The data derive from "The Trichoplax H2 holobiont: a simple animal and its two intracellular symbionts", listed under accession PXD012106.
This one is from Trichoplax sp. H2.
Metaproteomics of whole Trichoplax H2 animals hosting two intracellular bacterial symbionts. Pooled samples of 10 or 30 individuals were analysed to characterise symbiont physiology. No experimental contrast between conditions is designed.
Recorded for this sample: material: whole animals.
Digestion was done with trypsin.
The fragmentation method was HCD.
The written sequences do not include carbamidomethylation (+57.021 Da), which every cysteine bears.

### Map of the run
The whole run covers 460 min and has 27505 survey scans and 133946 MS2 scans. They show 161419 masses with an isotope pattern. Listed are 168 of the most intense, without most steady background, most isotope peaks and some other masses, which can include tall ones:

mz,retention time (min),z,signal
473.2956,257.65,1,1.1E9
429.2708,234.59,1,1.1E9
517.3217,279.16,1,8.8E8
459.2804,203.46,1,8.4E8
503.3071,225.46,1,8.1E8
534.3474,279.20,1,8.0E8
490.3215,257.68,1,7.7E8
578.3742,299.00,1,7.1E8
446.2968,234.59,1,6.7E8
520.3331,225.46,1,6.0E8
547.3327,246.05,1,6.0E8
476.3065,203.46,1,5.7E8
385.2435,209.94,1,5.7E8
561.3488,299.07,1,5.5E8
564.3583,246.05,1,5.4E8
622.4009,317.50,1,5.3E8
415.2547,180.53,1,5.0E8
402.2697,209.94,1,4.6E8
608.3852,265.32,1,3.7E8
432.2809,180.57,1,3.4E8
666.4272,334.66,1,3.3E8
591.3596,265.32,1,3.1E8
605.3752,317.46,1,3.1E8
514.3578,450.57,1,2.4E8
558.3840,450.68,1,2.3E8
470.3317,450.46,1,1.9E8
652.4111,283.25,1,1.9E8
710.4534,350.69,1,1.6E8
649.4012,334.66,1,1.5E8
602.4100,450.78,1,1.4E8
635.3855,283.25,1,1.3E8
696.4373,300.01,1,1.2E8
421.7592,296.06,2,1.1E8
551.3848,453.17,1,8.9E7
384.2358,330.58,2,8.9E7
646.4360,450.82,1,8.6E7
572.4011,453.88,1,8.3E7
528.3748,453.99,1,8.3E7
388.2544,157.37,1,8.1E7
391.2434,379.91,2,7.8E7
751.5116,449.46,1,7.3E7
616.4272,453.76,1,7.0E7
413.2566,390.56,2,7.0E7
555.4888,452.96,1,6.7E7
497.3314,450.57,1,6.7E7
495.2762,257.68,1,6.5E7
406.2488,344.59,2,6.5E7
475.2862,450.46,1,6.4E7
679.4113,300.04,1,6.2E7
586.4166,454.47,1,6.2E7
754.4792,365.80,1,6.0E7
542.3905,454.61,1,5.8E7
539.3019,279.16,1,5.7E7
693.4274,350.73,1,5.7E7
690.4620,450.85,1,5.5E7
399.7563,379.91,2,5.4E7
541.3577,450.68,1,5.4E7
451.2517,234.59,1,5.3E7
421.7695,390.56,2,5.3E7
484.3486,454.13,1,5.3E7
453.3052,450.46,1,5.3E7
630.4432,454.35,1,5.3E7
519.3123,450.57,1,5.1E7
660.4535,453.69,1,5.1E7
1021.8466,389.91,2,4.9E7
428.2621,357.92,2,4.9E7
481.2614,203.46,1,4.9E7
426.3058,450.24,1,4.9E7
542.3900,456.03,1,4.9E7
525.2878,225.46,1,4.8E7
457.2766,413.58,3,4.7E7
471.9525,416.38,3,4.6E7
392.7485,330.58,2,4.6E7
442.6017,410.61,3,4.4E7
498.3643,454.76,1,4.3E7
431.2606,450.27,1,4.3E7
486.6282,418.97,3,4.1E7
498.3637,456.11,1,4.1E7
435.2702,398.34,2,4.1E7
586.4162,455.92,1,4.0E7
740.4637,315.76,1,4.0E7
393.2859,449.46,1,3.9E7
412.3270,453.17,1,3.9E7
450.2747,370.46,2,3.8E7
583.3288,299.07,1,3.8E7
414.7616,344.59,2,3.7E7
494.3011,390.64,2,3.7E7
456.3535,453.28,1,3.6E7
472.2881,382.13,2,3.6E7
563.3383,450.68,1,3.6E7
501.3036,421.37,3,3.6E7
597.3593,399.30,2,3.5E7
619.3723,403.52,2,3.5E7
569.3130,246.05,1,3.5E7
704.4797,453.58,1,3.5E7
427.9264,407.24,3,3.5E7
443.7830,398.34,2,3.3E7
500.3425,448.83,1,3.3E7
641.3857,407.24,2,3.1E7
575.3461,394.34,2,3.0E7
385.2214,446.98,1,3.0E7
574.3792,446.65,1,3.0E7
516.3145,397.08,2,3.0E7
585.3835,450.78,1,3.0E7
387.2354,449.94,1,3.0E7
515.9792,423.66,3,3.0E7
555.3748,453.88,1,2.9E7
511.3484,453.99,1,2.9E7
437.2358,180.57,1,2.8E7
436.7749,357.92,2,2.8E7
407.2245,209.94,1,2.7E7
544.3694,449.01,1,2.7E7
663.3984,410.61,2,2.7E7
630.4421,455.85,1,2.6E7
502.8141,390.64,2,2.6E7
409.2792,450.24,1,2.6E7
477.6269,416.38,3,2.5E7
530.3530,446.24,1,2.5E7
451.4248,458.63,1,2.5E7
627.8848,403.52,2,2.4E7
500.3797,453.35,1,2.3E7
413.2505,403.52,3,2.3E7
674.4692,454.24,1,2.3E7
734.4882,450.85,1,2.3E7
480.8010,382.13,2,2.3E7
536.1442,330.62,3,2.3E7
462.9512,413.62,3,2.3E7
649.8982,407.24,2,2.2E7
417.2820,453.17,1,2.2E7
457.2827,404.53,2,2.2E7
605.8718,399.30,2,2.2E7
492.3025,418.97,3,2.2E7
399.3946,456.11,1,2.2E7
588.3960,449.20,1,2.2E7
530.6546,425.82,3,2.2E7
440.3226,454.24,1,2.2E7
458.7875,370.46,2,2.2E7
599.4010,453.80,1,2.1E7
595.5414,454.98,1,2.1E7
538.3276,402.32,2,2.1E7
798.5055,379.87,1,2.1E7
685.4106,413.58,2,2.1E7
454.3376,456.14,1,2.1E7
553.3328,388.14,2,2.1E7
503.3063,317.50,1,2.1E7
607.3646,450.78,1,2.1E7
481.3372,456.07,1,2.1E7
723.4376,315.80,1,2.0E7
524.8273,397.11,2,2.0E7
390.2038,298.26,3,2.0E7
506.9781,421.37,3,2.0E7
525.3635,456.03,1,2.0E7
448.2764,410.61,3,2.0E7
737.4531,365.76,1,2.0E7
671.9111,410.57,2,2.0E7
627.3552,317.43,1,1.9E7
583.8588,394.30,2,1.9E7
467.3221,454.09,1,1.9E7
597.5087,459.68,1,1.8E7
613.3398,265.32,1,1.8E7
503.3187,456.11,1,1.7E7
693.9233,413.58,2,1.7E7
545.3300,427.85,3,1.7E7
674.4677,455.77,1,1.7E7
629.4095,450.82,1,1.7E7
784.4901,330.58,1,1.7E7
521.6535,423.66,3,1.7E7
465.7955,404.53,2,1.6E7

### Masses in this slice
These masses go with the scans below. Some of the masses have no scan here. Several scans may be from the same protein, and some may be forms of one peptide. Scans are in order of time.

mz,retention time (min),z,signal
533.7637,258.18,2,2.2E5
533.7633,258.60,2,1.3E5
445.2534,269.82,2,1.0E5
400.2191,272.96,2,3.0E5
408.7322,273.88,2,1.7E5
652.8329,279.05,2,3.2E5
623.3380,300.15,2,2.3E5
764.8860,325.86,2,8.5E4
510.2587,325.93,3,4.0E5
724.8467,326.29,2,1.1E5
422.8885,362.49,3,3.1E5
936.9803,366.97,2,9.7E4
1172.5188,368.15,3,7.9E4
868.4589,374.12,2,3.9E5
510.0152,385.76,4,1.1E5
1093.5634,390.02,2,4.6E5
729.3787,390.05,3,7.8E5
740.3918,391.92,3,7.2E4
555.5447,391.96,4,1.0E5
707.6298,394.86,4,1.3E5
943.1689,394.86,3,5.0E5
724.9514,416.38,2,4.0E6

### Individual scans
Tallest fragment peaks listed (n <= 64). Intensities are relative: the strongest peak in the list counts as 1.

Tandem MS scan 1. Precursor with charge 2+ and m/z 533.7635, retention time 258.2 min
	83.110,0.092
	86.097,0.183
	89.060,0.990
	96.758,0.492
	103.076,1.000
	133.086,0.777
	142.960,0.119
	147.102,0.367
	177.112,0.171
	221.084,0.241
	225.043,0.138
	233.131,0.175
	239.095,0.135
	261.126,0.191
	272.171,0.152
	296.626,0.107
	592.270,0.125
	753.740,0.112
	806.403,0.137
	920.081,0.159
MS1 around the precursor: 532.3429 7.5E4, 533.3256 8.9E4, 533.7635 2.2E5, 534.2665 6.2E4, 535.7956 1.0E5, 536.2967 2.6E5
Suggested sequence: M[Oxidation]LTLDSSQR
Reliability: 90%
Next best: none found
Matched peaks:
| m/z | ion |
|---|---|
| 261.126 | b2 |
| 86.097 | imm. L/I |
| 233.131 | a2 |
| 806.403 | y7 |
| 592.270 | y5 |

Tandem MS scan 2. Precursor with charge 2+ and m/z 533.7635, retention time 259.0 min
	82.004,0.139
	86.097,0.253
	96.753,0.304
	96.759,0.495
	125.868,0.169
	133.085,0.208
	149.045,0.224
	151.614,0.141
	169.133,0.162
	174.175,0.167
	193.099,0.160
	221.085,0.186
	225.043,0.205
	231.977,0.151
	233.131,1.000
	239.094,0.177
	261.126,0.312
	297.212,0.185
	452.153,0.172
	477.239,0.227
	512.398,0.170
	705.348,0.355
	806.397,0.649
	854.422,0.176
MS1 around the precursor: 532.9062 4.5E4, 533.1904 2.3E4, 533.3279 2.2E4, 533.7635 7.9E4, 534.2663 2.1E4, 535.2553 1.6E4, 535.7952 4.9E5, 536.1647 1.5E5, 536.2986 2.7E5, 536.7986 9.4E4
Suggested sequence: M[Oxidation]LTLDSSQR
Reliability: 90%
Next best: none found
Matched peaks:
| m/z | ion |
|---|---|
| 233.131 | a2 |
| 806.397 | y7 |
| 705.348 | y6 |
| 261.126 | b2 |
| 86.097 | imm. L/I |
| 477.239 | y4 |

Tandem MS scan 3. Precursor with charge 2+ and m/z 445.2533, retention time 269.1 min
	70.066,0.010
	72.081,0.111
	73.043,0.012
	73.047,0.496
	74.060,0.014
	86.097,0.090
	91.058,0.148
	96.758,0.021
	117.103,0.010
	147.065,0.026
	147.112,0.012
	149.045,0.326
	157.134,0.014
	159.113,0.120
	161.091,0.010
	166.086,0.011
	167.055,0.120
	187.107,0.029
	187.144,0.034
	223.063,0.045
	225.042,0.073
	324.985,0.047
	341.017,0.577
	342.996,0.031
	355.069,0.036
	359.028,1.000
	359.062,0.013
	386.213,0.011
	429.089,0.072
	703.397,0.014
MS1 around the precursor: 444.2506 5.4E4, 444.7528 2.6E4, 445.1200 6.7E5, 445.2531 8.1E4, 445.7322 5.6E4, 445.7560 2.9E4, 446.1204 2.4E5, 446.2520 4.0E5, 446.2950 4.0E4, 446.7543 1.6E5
Suggested sequence: SVTLQDVK
Reliability: 85%
Next best: something else (prob. 15%)
Matched peaks:
| m/z | ion |
|---|---|
| 159.113 | a2 |
| 72.081 | imm. V |
| 86.097 | imm. L/I |
| 187.107 | b2 |
| 703.397 | y6 |
| 74.060 | imm. T |
| 147.112 | y1 |

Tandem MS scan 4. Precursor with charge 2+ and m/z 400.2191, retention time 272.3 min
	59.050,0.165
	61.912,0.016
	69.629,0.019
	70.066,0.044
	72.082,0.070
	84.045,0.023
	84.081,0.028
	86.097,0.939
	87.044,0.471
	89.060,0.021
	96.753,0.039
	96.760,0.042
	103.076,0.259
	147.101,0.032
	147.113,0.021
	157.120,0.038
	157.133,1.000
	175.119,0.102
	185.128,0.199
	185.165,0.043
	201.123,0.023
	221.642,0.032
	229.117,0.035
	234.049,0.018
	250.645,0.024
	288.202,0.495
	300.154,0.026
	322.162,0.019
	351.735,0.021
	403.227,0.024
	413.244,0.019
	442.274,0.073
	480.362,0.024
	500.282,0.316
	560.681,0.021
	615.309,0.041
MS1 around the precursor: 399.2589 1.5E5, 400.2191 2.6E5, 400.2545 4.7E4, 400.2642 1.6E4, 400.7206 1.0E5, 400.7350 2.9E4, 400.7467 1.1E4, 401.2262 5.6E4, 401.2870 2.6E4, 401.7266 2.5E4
Suggested sequence: AIDPDLR
Reliability: 98%
Next best: none found
Matched peaks:
| m/z | ion |
|---|---|
| 157.133 | a2 |
| 86.097 | imm. L/I |
| 288.202 | y2 |
| 500.282 | y4 |
| 185.128 | b2 |
| 175.119 | y1 |
| 70.066 | imm. P |
| 615.309 | y5 |
| 229.117 | internal ID |
| 300.154 | b3 |
| 403.227 | y3 |
| 250.645 | y4(2+) |
| 201.123 | internal ID-CO |

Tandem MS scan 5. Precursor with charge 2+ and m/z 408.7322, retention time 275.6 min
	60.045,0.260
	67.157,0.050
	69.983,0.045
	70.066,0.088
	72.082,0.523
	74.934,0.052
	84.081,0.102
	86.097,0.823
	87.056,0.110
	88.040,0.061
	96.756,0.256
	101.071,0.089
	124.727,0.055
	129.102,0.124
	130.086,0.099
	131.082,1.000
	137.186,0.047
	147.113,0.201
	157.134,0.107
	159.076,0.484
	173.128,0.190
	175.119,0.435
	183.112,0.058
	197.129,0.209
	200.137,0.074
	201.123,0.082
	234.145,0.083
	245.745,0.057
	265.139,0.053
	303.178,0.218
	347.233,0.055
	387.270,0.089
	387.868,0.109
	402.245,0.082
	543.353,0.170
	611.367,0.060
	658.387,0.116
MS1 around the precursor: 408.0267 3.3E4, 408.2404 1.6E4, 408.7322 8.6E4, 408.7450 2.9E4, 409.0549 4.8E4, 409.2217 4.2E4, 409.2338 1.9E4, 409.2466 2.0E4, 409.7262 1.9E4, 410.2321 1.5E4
Suggested sequence: SADGVLVR
Reliability: 85%
Next best: something else (prob. 15%)
Matched peaks:
| m/z | ion |
|---|---|
| 131.082 | a2 |
| 86.097 | imm. L/I |
| 72.082 | imm. V |
| 159.076 | b2 |
| 175.119 | y1 |
| 60.045 | a1 |
| 658.387 | y6 |
| 387.270 | y3 |
| 88.040 | imm. D |

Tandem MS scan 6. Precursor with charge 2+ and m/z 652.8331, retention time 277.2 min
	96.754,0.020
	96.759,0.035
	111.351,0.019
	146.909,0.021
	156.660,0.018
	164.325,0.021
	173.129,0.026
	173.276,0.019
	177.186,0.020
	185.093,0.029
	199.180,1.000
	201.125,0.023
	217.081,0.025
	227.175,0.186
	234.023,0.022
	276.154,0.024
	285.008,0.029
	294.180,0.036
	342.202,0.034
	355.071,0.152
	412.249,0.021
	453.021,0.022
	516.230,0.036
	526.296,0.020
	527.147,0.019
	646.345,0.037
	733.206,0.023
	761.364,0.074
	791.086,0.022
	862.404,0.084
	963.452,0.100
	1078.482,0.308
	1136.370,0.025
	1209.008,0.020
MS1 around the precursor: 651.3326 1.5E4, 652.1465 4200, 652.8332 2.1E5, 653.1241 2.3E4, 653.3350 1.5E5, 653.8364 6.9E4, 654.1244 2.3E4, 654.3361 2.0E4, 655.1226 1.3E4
Suggested sequence: LIDTTDLQEEK
Reliability: 99%
Next best: none found
Matched peaks:
| m/z | ion |
|---|---|
| 199.180 | a2 |
| 1078.482 | y9 |
| 227.175 | b2 |
| 963.452 | y8 |
| 862.404 | y7 |
| 761.364 | y6 |
| 646.345 | y5 |
| 516.230 | y4-NH3 |
| 342.202 | b3 |
| 217.081 | internal DT |
| 276.154 | y2 |
| 526.296 | b5-H2O |

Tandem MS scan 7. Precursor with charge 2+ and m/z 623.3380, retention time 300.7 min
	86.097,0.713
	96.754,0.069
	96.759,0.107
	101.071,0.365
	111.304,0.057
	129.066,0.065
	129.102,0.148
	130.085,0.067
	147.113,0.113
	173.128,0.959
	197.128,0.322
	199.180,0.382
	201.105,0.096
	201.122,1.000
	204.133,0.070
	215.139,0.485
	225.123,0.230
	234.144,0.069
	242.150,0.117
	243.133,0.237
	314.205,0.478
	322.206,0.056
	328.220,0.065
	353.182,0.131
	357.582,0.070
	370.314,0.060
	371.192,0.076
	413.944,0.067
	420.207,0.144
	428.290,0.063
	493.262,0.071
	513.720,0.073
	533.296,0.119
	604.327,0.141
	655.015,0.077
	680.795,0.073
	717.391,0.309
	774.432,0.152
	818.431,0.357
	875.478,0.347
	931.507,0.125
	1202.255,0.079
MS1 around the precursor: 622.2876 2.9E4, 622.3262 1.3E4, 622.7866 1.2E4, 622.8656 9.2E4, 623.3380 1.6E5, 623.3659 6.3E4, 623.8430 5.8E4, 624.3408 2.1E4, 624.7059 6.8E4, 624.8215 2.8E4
Suggested sequence: ELQTGLAIDASK
Reliability: 99%
Next best: none found
Matched peaks:
| m/z | ion |
|---|---|
| 86.097 | imm. L/I |
| 215.139 | a2 |
| 101.071 | imm. Q |
| 875.478 | y9 |
| 243.133 | b2 |
| 225.123 | b2-H2O |
| 774.432 | y8 |
| 129.102 | y1-H2O |
| 420.207 | y4 |
| 604.327 | y6 |
| 353.182 | b3-H2O |
| 533.296 | y5 |
| 242.150 | internal GLA |
| 147.113 | y1 |
| 371.192 | b3 |
| 493.262 | y10-H2O(2+) |
| 234.144 | y2 |
| 130.085 | y1-NH3 |

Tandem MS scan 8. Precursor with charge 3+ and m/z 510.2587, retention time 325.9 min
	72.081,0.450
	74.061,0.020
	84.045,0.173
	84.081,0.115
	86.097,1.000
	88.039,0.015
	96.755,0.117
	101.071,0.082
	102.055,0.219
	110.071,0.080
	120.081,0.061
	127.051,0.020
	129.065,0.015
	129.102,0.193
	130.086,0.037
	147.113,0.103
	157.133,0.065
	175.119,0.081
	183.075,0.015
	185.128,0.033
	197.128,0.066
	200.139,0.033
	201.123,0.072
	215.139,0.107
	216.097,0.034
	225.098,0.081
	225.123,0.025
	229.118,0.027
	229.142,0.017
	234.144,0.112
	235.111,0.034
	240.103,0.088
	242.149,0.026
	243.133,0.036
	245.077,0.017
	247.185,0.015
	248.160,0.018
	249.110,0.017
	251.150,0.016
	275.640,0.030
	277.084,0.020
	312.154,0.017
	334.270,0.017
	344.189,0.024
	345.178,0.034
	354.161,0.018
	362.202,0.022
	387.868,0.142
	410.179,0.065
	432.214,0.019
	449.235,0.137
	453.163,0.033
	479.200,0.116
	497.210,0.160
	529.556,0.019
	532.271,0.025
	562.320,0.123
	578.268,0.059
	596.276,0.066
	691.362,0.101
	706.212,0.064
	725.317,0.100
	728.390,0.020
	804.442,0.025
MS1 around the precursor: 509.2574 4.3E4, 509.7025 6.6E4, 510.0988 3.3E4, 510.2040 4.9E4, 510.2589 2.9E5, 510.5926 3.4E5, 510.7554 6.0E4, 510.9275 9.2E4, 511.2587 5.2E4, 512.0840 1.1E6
Suggested sequence: HSGQSVELEISQSK
Reliability: 99%
Next best: none found
Matched peaks:
| m/z | ion |
|---|---|
| 86.097 | imm. L/I |
| 72.081 | imm. V |
| 102.055 | imm. E |
| 129.102 | y1-H2O |
| 84.045 | imm. E-H2O |
| 497.210 | b5 |
| 449.235 | y4 |
| 562.320 | y5 |
| 479.200 | b5-H2O |
| 84.081 | imm. K-NH3 |
| 234.144 | y2 |
| 215.139 | internal EL-CO |
| 147.113 | y1 |
| 691.362 | y6 |
| 725.317 | b7 |
| 240.103 | b5-H2O(2+) |
| 101.071 | imm. Q |
| 225.098 | b2 |
| 110.071 | imm. H |
| 201.123 | internal IS |
| 596.276 | b6 |
| 410.179 | b4 |
| 578.268 | b6-H2O |
| 130.086 | y1-NH3 |
| 243.133 | internal EL |
| 345.178 | y3-NH3 |
| 216.097 | internal QS |
| 229.118 | internal VE |
| 804.442 | y7 |
| 225.123 | y4(2+) |
| 344.189 | y3-H2O |
| 362.202 | y3 |
| 74.061 | y1(2+) |
| 432.214 | y4-NH3 |
| 354.161 | b7-H2O(2+) |
| 249.110 | b5(2+) |

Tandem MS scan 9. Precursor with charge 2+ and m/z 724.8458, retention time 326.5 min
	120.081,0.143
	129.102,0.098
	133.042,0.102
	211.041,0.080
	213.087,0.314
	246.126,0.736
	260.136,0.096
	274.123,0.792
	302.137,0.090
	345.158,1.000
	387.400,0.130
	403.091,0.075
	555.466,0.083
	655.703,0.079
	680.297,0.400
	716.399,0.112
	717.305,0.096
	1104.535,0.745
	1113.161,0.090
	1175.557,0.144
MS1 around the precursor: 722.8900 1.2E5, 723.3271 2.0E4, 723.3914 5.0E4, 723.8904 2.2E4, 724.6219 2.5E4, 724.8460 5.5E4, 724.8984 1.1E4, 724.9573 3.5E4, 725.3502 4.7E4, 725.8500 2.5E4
Suggested sequence: CLAPDLVGMGNSSK
Reliability: 60%
Next best: something else (prob. 40%)
Matched peaks:
| m/z | ion |
|---|---|
| 345.158 | b3 |
| 274.123 | b2 |
| 1104.535 | y11 |
| 246.126 | a2 |
| 680.297 | y7 |
| 213.087 | internal PD |
| 1175.557 | y12 |
| 133.042 | a1 |
| 129.102 | y1-H2O |

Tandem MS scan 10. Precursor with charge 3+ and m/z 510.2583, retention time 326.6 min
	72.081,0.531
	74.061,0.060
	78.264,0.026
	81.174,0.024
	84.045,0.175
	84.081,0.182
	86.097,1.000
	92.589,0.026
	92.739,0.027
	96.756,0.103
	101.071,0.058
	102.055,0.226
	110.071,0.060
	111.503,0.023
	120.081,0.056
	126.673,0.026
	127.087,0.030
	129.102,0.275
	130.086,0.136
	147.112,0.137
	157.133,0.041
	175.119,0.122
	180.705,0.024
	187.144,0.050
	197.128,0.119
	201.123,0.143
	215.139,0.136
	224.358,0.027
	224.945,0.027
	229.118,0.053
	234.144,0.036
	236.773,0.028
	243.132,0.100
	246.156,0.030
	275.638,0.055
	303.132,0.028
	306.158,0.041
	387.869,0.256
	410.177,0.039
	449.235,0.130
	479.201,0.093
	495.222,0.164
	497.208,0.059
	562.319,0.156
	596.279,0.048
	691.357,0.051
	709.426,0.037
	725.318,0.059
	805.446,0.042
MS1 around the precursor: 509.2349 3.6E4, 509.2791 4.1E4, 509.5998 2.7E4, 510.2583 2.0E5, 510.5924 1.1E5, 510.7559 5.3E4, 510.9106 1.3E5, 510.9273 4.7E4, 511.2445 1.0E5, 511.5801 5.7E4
Same precursor as scan 8. The peaks in common include that scan's b6, b7, y1, y1(2+), y2, y4, y5 and y6.
Suggested sequence: HSGQSVELEISQSK
Reliability: 99%
Next best: none found
Matched peaks:
| m/z | ion |
|---|---|
| 86.097 | imm. L/I |
| 72.081 | imm. V |
| 129.102 | y1-H2O |
| 102.055 | imm. E |
| 84.081 | imm. K-NH3 |
| 84.045 | imm. E-H2O |
| 562.319 | y5 |
| 201.123 | internal IS |
| 147.112 | y1 |
| 130.086 | y1-NH3 |
| 215.139 | internal EL-CO |
| 449.235 | y4 |
| 243.132 | internal EL |
| 479.201 | b5-H2O |
| 74.061 | y1(2+) |
| 110.071 | imm. H |
| 497.208 | b5 |
| 725.318 | b7 |
| 101.071 | imm. Q |
| 229.118 | internal VE |
| 691.357 | y6 |
| 596.279 | b6 |
| 410.177 | b4 |
| 234.144 | y2 |
| 303.132 | internal SQS |

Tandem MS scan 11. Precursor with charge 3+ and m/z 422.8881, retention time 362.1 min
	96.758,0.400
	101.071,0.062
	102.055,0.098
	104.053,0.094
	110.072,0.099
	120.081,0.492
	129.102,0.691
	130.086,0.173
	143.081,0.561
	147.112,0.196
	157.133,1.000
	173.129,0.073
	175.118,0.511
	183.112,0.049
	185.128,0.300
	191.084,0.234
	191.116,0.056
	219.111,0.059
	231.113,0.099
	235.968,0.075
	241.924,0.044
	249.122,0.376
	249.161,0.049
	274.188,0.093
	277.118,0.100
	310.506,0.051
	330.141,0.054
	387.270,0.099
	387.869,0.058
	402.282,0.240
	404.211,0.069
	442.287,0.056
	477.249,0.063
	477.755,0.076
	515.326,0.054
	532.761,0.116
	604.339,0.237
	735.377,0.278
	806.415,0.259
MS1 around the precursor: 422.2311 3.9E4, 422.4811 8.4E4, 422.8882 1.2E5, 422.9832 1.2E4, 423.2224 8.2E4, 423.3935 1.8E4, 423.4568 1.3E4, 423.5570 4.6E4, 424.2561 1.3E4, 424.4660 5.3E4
Suggested sequence: ALEFAMSDKVR
Reliability: 99%
Next best: none found
Matched peaks:
| m/z | ion |
|---|---|
| 157.133 | a2 |
| 175.118 | y1 |
| 120.081 | imm. F |
| 249.122 | internal EF-CO |
| 185.128 | b2 |
| 735.377 | y6 |
| 806.415 | y7 |
| 402.282 | y3 |
| 604.339 | y5 |
| 532.761 | y9-H2O(2+) |
| 277.118 | internal EF |
| 102.055 | imm. E |
| 104.053 | imm. M |
| 274.188 | y2 |
| 477.755 | y8(2+) isotope |
| 477.249 | y8(2+) |
| 219.111 | internal FA |
| 191.116 | internal FA-CO |

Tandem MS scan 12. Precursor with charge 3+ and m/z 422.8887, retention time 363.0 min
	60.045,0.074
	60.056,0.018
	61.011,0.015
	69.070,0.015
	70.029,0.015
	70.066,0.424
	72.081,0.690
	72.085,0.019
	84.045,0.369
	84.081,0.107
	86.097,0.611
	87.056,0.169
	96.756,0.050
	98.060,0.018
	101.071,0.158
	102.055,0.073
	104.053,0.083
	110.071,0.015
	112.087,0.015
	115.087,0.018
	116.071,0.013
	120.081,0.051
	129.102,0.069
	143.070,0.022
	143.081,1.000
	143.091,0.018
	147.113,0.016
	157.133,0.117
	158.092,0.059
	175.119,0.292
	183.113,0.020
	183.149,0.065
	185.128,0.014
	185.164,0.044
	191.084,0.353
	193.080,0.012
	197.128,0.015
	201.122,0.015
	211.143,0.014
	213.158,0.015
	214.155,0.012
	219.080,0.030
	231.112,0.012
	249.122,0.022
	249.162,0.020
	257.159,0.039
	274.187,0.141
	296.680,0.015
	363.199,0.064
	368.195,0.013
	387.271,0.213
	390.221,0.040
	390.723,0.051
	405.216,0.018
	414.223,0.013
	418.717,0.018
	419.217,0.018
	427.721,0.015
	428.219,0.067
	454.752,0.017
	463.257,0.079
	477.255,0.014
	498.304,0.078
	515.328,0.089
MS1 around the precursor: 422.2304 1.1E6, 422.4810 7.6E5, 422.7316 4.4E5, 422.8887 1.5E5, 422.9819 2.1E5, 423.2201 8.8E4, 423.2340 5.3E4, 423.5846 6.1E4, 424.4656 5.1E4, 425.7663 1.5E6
Same precursor as scan 11. Shared peaks include scan 11's b2, y1, y2 and y8(2+).
Suggested sequence: ALEFAMSDKVR
Reliability: 90%
Next best: none found
Matched peaks:
| m/z | ion |
|---|---|
| 72.081 | imm. V |
| 86.097 | imm. L/I |
| 84.045 | imm. E-H2O |
| 175.119 | y1 |
| 274.187 | y2 |
| 157.133 | a2 |
| 84.081 | imm. K-NH3 |
| 104.053 | imm. M |
| 60.045 | imm. S |
| 102.055 | imm. E |
| 158.092 | y1-NH3 |
| 120.081 | imm. F |
| 257.159 | y2-NH3 |
| 112.087 | imm. R-NH3 |
| 477.255 | y8(2+) |
| 185.128 | b2 |
| 368.195 | y6(2+) |

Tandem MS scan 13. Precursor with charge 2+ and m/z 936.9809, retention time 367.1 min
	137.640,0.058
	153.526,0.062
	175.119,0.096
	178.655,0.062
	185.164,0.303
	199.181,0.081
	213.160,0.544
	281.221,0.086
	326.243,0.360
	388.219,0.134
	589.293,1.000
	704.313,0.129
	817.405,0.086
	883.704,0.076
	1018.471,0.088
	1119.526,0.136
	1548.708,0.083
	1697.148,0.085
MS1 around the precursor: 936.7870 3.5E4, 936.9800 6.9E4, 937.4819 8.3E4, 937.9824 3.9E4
Suggested sequence: VLLLDEATNSLDPTSER
Reliability: 99%
Next best: none found
Matched peaks:
| m/z | ion |
|---|---|
| 589.293 | y5 |
| 213.160 | b2 |
| 326.243 | b3 |
| 185.164 | a2 |
| 1119.526 | y10 |
| 704.313 | y6 |
| 175.119 | y1 |
| 1018.471 | y9 |
| 817.405 | y7 |

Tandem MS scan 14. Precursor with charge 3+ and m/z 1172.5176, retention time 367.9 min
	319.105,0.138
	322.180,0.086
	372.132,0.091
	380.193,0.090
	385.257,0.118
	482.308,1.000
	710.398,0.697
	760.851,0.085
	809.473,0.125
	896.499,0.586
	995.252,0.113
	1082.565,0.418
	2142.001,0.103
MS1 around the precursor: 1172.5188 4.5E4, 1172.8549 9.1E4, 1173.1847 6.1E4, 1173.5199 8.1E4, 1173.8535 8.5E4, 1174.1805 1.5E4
Suggested sequence: SACLADSDGDGLSNGEELGDPNCVWSVGGNPPIR
Reliability: 60%
Next best: something else (prob. 40%)
Matched peaks:
| m/z | ion |
|---|---|
| 482.308 | y4 |
| 710.398 | y7 |
| 896.499 | y9 |
| 1082.565 | y10 |
| 319.105 | b3 |
| 809.473 | y8 |
| 385.257 | y3 |
| 372.132 | internal PNC |

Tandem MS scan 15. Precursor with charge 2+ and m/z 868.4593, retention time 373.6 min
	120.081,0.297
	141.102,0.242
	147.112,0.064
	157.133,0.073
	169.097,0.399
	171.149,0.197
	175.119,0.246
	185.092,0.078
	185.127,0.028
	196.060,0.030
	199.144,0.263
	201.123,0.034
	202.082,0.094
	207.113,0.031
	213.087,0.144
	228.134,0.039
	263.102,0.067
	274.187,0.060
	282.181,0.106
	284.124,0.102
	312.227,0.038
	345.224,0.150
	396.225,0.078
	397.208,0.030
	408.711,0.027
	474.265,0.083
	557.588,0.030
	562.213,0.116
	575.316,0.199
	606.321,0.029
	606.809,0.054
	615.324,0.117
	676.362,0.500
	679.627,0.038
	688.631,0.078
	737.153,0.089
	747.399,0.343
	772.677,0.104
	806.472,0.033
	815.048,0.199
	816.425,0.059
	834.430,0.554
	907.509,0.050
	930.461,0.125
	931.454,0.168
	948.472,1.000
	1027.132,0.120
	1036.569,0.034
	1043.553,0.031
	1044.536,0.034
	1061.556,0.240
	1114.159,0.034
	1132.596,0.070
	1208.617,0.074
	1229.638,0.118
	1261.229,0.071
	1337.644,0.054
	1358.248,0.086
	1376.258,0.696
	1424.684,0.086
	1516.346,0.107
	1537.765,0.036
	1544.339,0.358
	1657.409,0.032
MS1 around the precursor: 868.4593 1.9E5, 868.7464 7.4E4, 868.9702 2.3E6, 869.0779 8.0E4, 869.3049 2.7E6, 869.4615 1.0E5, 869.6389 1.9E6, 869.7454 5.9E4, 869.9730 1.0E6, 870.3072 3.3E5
Suggested sequence: VVLSEGDETTFNALLK
Reliability: 90%
Next best: none found
Matched peaks:
| m/z | ion |
|---|---|
| 120.081 | imm. F |
| 199.144 | b2 |
| 171.149 | a2 |
| 1424.684 | y13 |
| 1208.617 | y11 |
| 147.112 | y1 |
| 1337.644 | y12 |
| 907.509 | y8 |
| 312.227 | b3 |
| 1537.765 | y14 |
| 1036.569 | y9 |
| 806.472 | y7 |

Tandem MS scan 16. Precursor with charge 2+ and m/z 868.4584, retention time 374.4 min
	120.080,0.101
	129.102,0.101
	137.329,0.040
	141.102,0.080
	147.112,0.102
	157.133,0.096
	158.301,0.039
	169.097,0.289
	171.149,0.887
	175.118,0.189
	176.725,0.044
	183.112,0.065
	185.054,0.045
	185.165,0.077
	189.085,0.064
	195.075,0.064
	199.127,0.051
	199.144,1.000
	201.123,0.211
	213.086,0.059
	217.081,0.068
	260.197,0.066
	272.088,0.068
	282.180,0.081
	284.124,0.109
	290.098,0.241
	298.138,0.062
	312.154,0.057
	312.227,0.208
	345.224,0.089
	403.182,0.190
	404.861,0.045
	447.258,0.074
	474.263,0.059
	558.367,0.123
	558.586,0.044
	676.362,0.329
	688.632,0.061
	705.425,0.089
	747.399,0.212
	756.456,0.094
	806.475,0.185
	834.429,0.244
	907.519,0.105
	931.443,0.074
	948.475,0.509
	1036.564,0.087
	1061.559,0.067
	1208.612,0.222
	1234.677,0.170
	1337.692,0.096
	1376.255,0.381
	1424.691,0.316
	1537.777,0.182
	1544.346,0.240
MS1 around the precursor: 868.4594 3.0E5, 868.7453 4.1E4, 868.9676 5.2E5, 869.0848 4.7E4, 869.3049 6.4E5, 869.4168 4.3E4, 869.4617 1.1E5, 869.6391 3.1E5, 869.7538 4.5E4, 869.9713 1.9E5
The same precursor as scan 15. Shared peaks include scan 15's b3, y1, y7, y8, y9, y11, y13 and y14.
Suggested sequence: VVLSEGDETTFNALLK
Reliability: 99%
Next best: none found
Matched peaks:
| m/z | ion |
|---|---|
| 199.144 | b2 |
| 171.149 | a2 |
| 1424.691 | y13 |
| 1208.612 | y11 |
| 201.123 | internal LS |
| 312.227 | b3 |
| 806.475 | y7 |
| 1537.777 | y14 |
| 558.367 | y5 |
| 907.519 | y8 |
| 147.112 | y1 |
| 120.080 | imm. F |
| 129.102 | y1-H2O |
| 705.425 | y6 |
| 1036.564 | y9 |
| 217.081 | internal SE |
| 260.197 | y2 |
| 183.112 | internal LS-H2O |
| 189.085 | internal SE-CO |

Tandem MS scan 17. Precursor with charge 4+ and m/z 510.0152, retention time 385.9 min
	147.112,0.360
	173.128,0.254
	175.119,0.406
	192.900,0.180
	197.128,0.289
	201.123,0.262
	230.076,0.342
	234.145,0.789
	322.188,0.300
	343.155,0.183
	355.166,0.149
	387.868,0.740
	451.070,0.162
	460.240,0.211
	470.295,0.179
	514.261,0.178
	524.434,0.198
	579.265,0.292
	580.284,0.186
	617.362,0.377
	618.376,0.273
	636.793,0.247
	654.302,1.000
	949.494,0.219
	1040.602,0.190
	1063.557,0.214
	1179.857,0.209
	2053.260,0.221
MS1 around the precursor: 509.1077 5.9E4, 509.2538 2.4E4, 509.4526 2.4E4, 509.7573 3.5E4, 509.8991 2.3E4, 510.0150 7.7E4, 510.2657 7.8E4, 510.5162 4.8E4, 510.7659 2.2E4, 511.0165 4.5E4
Suggested sequence: FKLDILDNEELKSEESK
Reliability: 90%
Next best: none found
Matched peaks:
| m/z | ion |
|---|---|
| 654.302 | y11(2+) |
| 234.145 | y2 |
| 617.362 | b5 |
| 147.112 | y1 |
| 579.265 | y5 |
| 949.494 | y8 |
| 470.295 | internal KLDI |

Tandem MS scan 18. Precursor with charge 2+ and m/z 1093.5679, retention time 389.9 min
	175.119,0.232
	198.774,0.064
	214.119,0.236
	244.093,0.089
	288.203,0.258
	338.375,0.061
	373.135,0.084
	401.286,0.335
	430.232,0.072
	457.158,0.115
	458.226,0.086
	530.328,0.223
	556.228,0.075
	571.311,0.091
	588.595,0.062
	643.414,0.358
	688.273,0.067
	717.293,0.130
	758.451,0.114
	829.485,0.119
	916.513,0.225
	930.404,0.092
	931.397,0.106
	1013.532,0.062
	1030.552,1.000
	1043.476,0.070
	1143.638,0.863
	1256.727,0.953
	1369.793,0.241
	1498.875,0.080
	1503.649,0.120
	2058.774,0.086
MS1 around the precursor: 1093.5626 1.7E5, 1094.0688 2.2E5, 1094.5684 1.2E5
Suggested sequence: VNEETDEILINSADIEILR
Reliability: 99%
Next best: none found
Matched peaks:
| m/z | ion |
|---|---|
| 1030.552 | y9 |
| 1256.727 | y11 |
| 1143.638 | y10 |
| 643.414 | y5 |
| 401.286 | y3 |
| 288.203 | y2 |
| 1369.793 | y12 |
| 214.119 | b2 |
| 175.119 | y1 |
| 916.513 | y8 |
| 530.328 | y4 |
| 829.485 | y7 |
| 758.451 | y6 |
| 930.404 | b8 |
| 244.093 | internal NE |
| 373.135 | internal NEE |
| 556.228 | b5-NH3 |
| 1043.476 | b9 |
| 688.273 | b6 |
| 1013.532 | y9-NH3 |

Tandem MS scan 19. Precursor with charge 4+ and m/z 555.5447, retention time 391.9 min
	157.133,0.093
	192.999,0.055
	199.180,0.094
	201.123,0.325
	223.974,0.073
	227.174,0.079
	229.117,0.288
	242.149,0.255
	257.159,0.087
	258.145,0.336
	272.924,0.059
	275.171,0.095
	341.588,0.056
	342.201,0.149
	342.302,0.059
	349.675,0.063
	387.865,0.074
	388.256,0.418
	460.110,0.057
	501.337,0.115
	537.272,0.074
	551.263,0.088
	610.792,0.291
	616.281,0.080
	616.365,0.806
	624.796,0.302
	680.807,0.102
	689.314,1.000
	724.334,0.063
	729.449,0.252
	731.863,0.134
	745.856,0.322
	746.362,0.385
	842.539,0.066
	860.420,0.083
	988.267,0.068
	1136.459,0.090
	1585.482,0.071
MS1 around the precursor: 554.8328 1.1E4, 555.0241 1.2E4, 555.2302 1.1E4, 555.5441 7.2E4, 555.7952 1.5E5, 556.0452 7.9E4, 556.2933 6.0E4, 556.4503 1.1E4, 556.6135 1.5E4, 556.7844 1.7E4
Suggested sequence: KIDEESERNFELIDILQK
Reliability: 90%
Next best: none found
Matched peaks:
| m/z | ion |
|---|---|
| 689.314 | b11(2+) |
| 616.365 | y5 |
| 388.256 | y3 |
| 746.362 | b12(2+) isotope |
| 258.145 | y2-NH3 |
| 201.123 | internal ID-CO |
| 745.856 | b12(2+) |
| 624.796 | b10(2+) |
| 229.117 | internal ID |
| 242.149 | internal LQ |
| 729.449 | y6 |
| 342.201 | internal LID |
| 501.337 | y4 |
| 680.807 | b11-NH3(2+) |
| 275.171 | y2 |
| 199.180 | internal LI-CO |
| 551.263 | b9(2+) |
| 257.159 | y2-H2O |
| 616.281 | b10-NH3(2+) |
| 227.174 | internal LI |
| 842.539 | y7 |

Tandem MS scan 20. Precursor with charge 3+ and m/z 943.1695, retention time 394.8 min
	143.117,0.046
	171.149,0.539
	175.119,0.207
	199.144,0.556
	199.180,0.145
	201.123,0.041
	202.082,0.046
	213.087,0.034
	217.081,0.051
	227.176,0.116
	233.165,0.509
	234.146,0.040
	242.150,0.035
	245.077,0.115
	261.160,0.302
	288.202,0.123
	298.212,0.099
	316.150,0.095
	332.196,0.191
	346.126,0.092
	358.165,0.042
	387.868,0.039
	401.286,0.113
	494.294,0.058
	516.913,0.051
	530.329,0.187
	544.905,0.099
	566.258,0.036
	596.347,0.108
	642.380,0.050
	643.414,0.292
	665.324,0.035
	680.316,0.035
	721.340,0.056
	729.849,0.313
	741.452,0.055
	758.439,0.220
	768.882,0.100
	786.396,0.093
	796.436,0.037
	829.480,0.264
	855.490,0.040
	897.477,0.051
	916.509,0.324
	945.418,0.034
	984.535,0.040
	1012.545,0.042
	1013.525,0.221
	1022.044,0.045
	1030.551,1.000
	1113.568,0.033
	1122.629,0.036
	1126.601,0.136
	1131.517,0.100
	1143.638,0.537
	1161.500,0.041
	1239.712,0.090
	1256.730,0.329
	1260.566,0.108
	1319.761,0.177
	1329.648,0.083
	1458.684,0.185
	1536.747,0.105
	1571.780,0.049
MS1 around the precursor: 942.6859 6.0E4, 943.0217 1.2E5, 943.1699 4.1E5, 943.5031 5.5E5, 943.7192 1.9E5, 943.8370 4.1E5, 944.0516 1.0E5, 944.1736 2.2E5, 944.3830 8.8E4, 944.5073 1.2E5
Against scan 18, the neutral mass is about 641.37 Da heavier. The peaks in common include that scan's y4, y5, y6, y7, y8, y9, y10 and y11. Shifted by that mass: scan 18's b2 to 855.490 (b8 here), b6 to 1329.648 (b12 here), b8 to 1571.780 (b14 here).
Suggested sequence: VVVDTKVNEETDEILINSADIEILR
Reliability: 99%
Next best: none found
Matched peaks:
| m/z | ion |
|---|---|
| 1030.551 | y9 |
| 199.144 | b2 |
| 171.149 | a2 |
| 1143.638 | y10 |
| 1256.730 | y11 |
| 916.509 | y8 |
| 729.849 | b13(2+) |
| 643.414 | y5 |
| 829.480 | y7 |
| 1013.525 | y9-NH3 |
| 758.439 | y6 |
| 175.119 | y1 |
| 530.329 | y4 |
| 1458.684 | b13 |
| 199.180 | internal IL-CO |
| 1126.601 | y10-NH3 |
| 288.202 | y2 |
| 227.176 | internal IL |
| 245.077 | internal DE |
| 401.286 | y3 |
| 298.212 | b3 |
| 316.150 | internal VDT |
| 786.396 | b14(2+) |
| 346.126 | internal ETD |
| 1329.648 | b12 |
| 721.340 | b13-NH3(2+) |
| 741.452 | b7 |
| 217.081 | internal DT |
| 642.380 | b6 |
| 1571.780 | b14 |
| 202.082 | internal NS |
| 1012.545 | y9-H2O |
| 855.490 | b8 |
| 984.535 | b9 |
| 665.324 | b12(2+) |
| 1113.568 | b10 |

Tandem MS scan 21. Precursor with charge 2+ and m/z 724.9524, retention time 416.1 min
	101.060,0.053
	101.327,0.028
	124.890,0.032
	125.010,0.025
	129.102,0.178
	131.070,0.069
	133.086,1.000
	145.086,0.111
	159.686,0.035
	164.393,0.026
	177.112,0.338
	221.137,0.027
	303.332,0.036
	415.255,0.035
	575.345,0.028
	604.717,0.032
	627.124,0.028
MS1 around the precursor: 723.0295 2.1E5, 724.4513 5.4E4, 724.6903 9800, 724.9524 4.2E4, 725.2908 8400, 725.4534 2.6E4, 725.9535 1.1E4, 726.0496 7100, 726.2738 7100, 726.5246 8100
Suggested sequence: KRYIISLLSSLR
Reliability: 60%
Next best: something else (prob. 40%)
Matched peaks:
| m/z | ion |
|---|---|
| 575.345 | y5 |

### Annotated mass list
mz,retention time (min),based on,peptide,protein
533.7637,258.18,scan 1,M[Oxidation]LTLDSSQR,mitogen-activated protein kinase (B3RUV0)
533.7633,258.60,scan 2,M[Oxidation]LTLDSSQR,mitogen-activated protein kinase (B3RUV0)
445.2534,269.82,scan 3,SVTLQDVK,Aminopeptidase (B3RRX5)
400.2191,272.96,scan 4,AIDPDLR,Aminopeptidase (B3RRX5)
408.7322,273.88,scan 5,SADGVLVR,Aminopeptidase (B3RRX5)
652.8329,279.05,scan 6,LIDTTDLQEEK,Aminopeptidase (B3RRX5)
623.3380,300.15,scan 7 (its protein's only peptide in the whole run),ELQTGLAIDASK,glutamyl aminopeptidase (B3RUZ4) (rests on one peptide)
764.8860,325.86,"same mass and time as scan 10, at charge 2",HSGQSVELEISQSK,Aminopeptidase (B3RRX5)
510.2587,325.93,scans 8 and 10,HSGQSVELEISQSK,Aminopeptidase (B3RRX5)
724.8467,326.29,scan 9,CLAPDLVGMGNSSK (uncertain),"AB hydrolase-1 domain-containing protein (B3S950), if the peptide is right"
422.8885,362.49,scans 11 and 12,ALEFAMSDKVR,Aminopeptidase (B3RRX5)
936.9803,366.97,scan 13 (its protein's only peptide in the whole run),VLLLDEATNSLDPTSER,Uncharacterized protein (B3S518) (rests on one peptide)
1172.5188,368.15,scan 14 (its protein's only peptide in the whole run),SACLADSDGDGLSNGEELGDPNCVWSVGGNPPIR (uncertain),"Temptin Cys/Cys disulfide domain-containing protein (B3RWW4), if the peptide is right (rests on one peptide)"
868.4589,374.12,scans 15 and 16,VVLSEGDETTFNALLK,Aminopeptidase (B3RRX5)
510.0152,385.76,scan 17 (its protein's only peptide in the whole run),FKLDILDNEELKSEESK,Polysaccharide biosynthesis domain-containing protein (B3S3I3) (rests on one peptide)
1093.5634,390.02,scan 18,VNEETDEILINSADIEILR,Aminopeptidase (B3RRX5)
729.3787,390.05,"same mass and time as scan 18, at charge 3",VNEETDEILINSADIEILR,Aminopeptidase (B3RRX5)
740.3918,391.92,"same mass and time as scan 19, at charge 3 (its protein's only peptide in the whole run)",KIDEESERNFELIDILQK,Death domain-containing protein (B3S5E3) (rests on one peptide)
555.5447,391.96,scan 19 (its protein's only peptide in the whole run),KIDEESERNFELIDILQK,Death domain-containing protein (B3S5E3) (rests on one peptide)
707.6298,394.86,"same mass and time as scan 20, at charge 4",VVVDTKVNEETDEILINSADIEILR,Aminopeptidase (B3RRX5)
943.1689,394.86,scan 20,VVVDTKVNEETDEILINSADIEILR,Aminopeptidase (B3RRX5)
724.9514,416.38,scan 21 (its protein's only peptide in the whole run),KRYIISLLSSLR (uncertain),"BTB domain-containing protein (B3SBS4), if the peptide is right (rests on one peptide)"

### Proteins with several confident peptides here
- Scans 3, 4, 5, 6, 8, 10, 11, 12, 15, 16, 18 and 20: 9 peptides of Aminopeptidase (TRIADDRAFT_22803, B3RRX5, Trichoplax adhaerens). These scans cover residues 38-62, 223-230, 475-488, 530-537, 701-707, 713-739 and 758-768 of its 881 residues.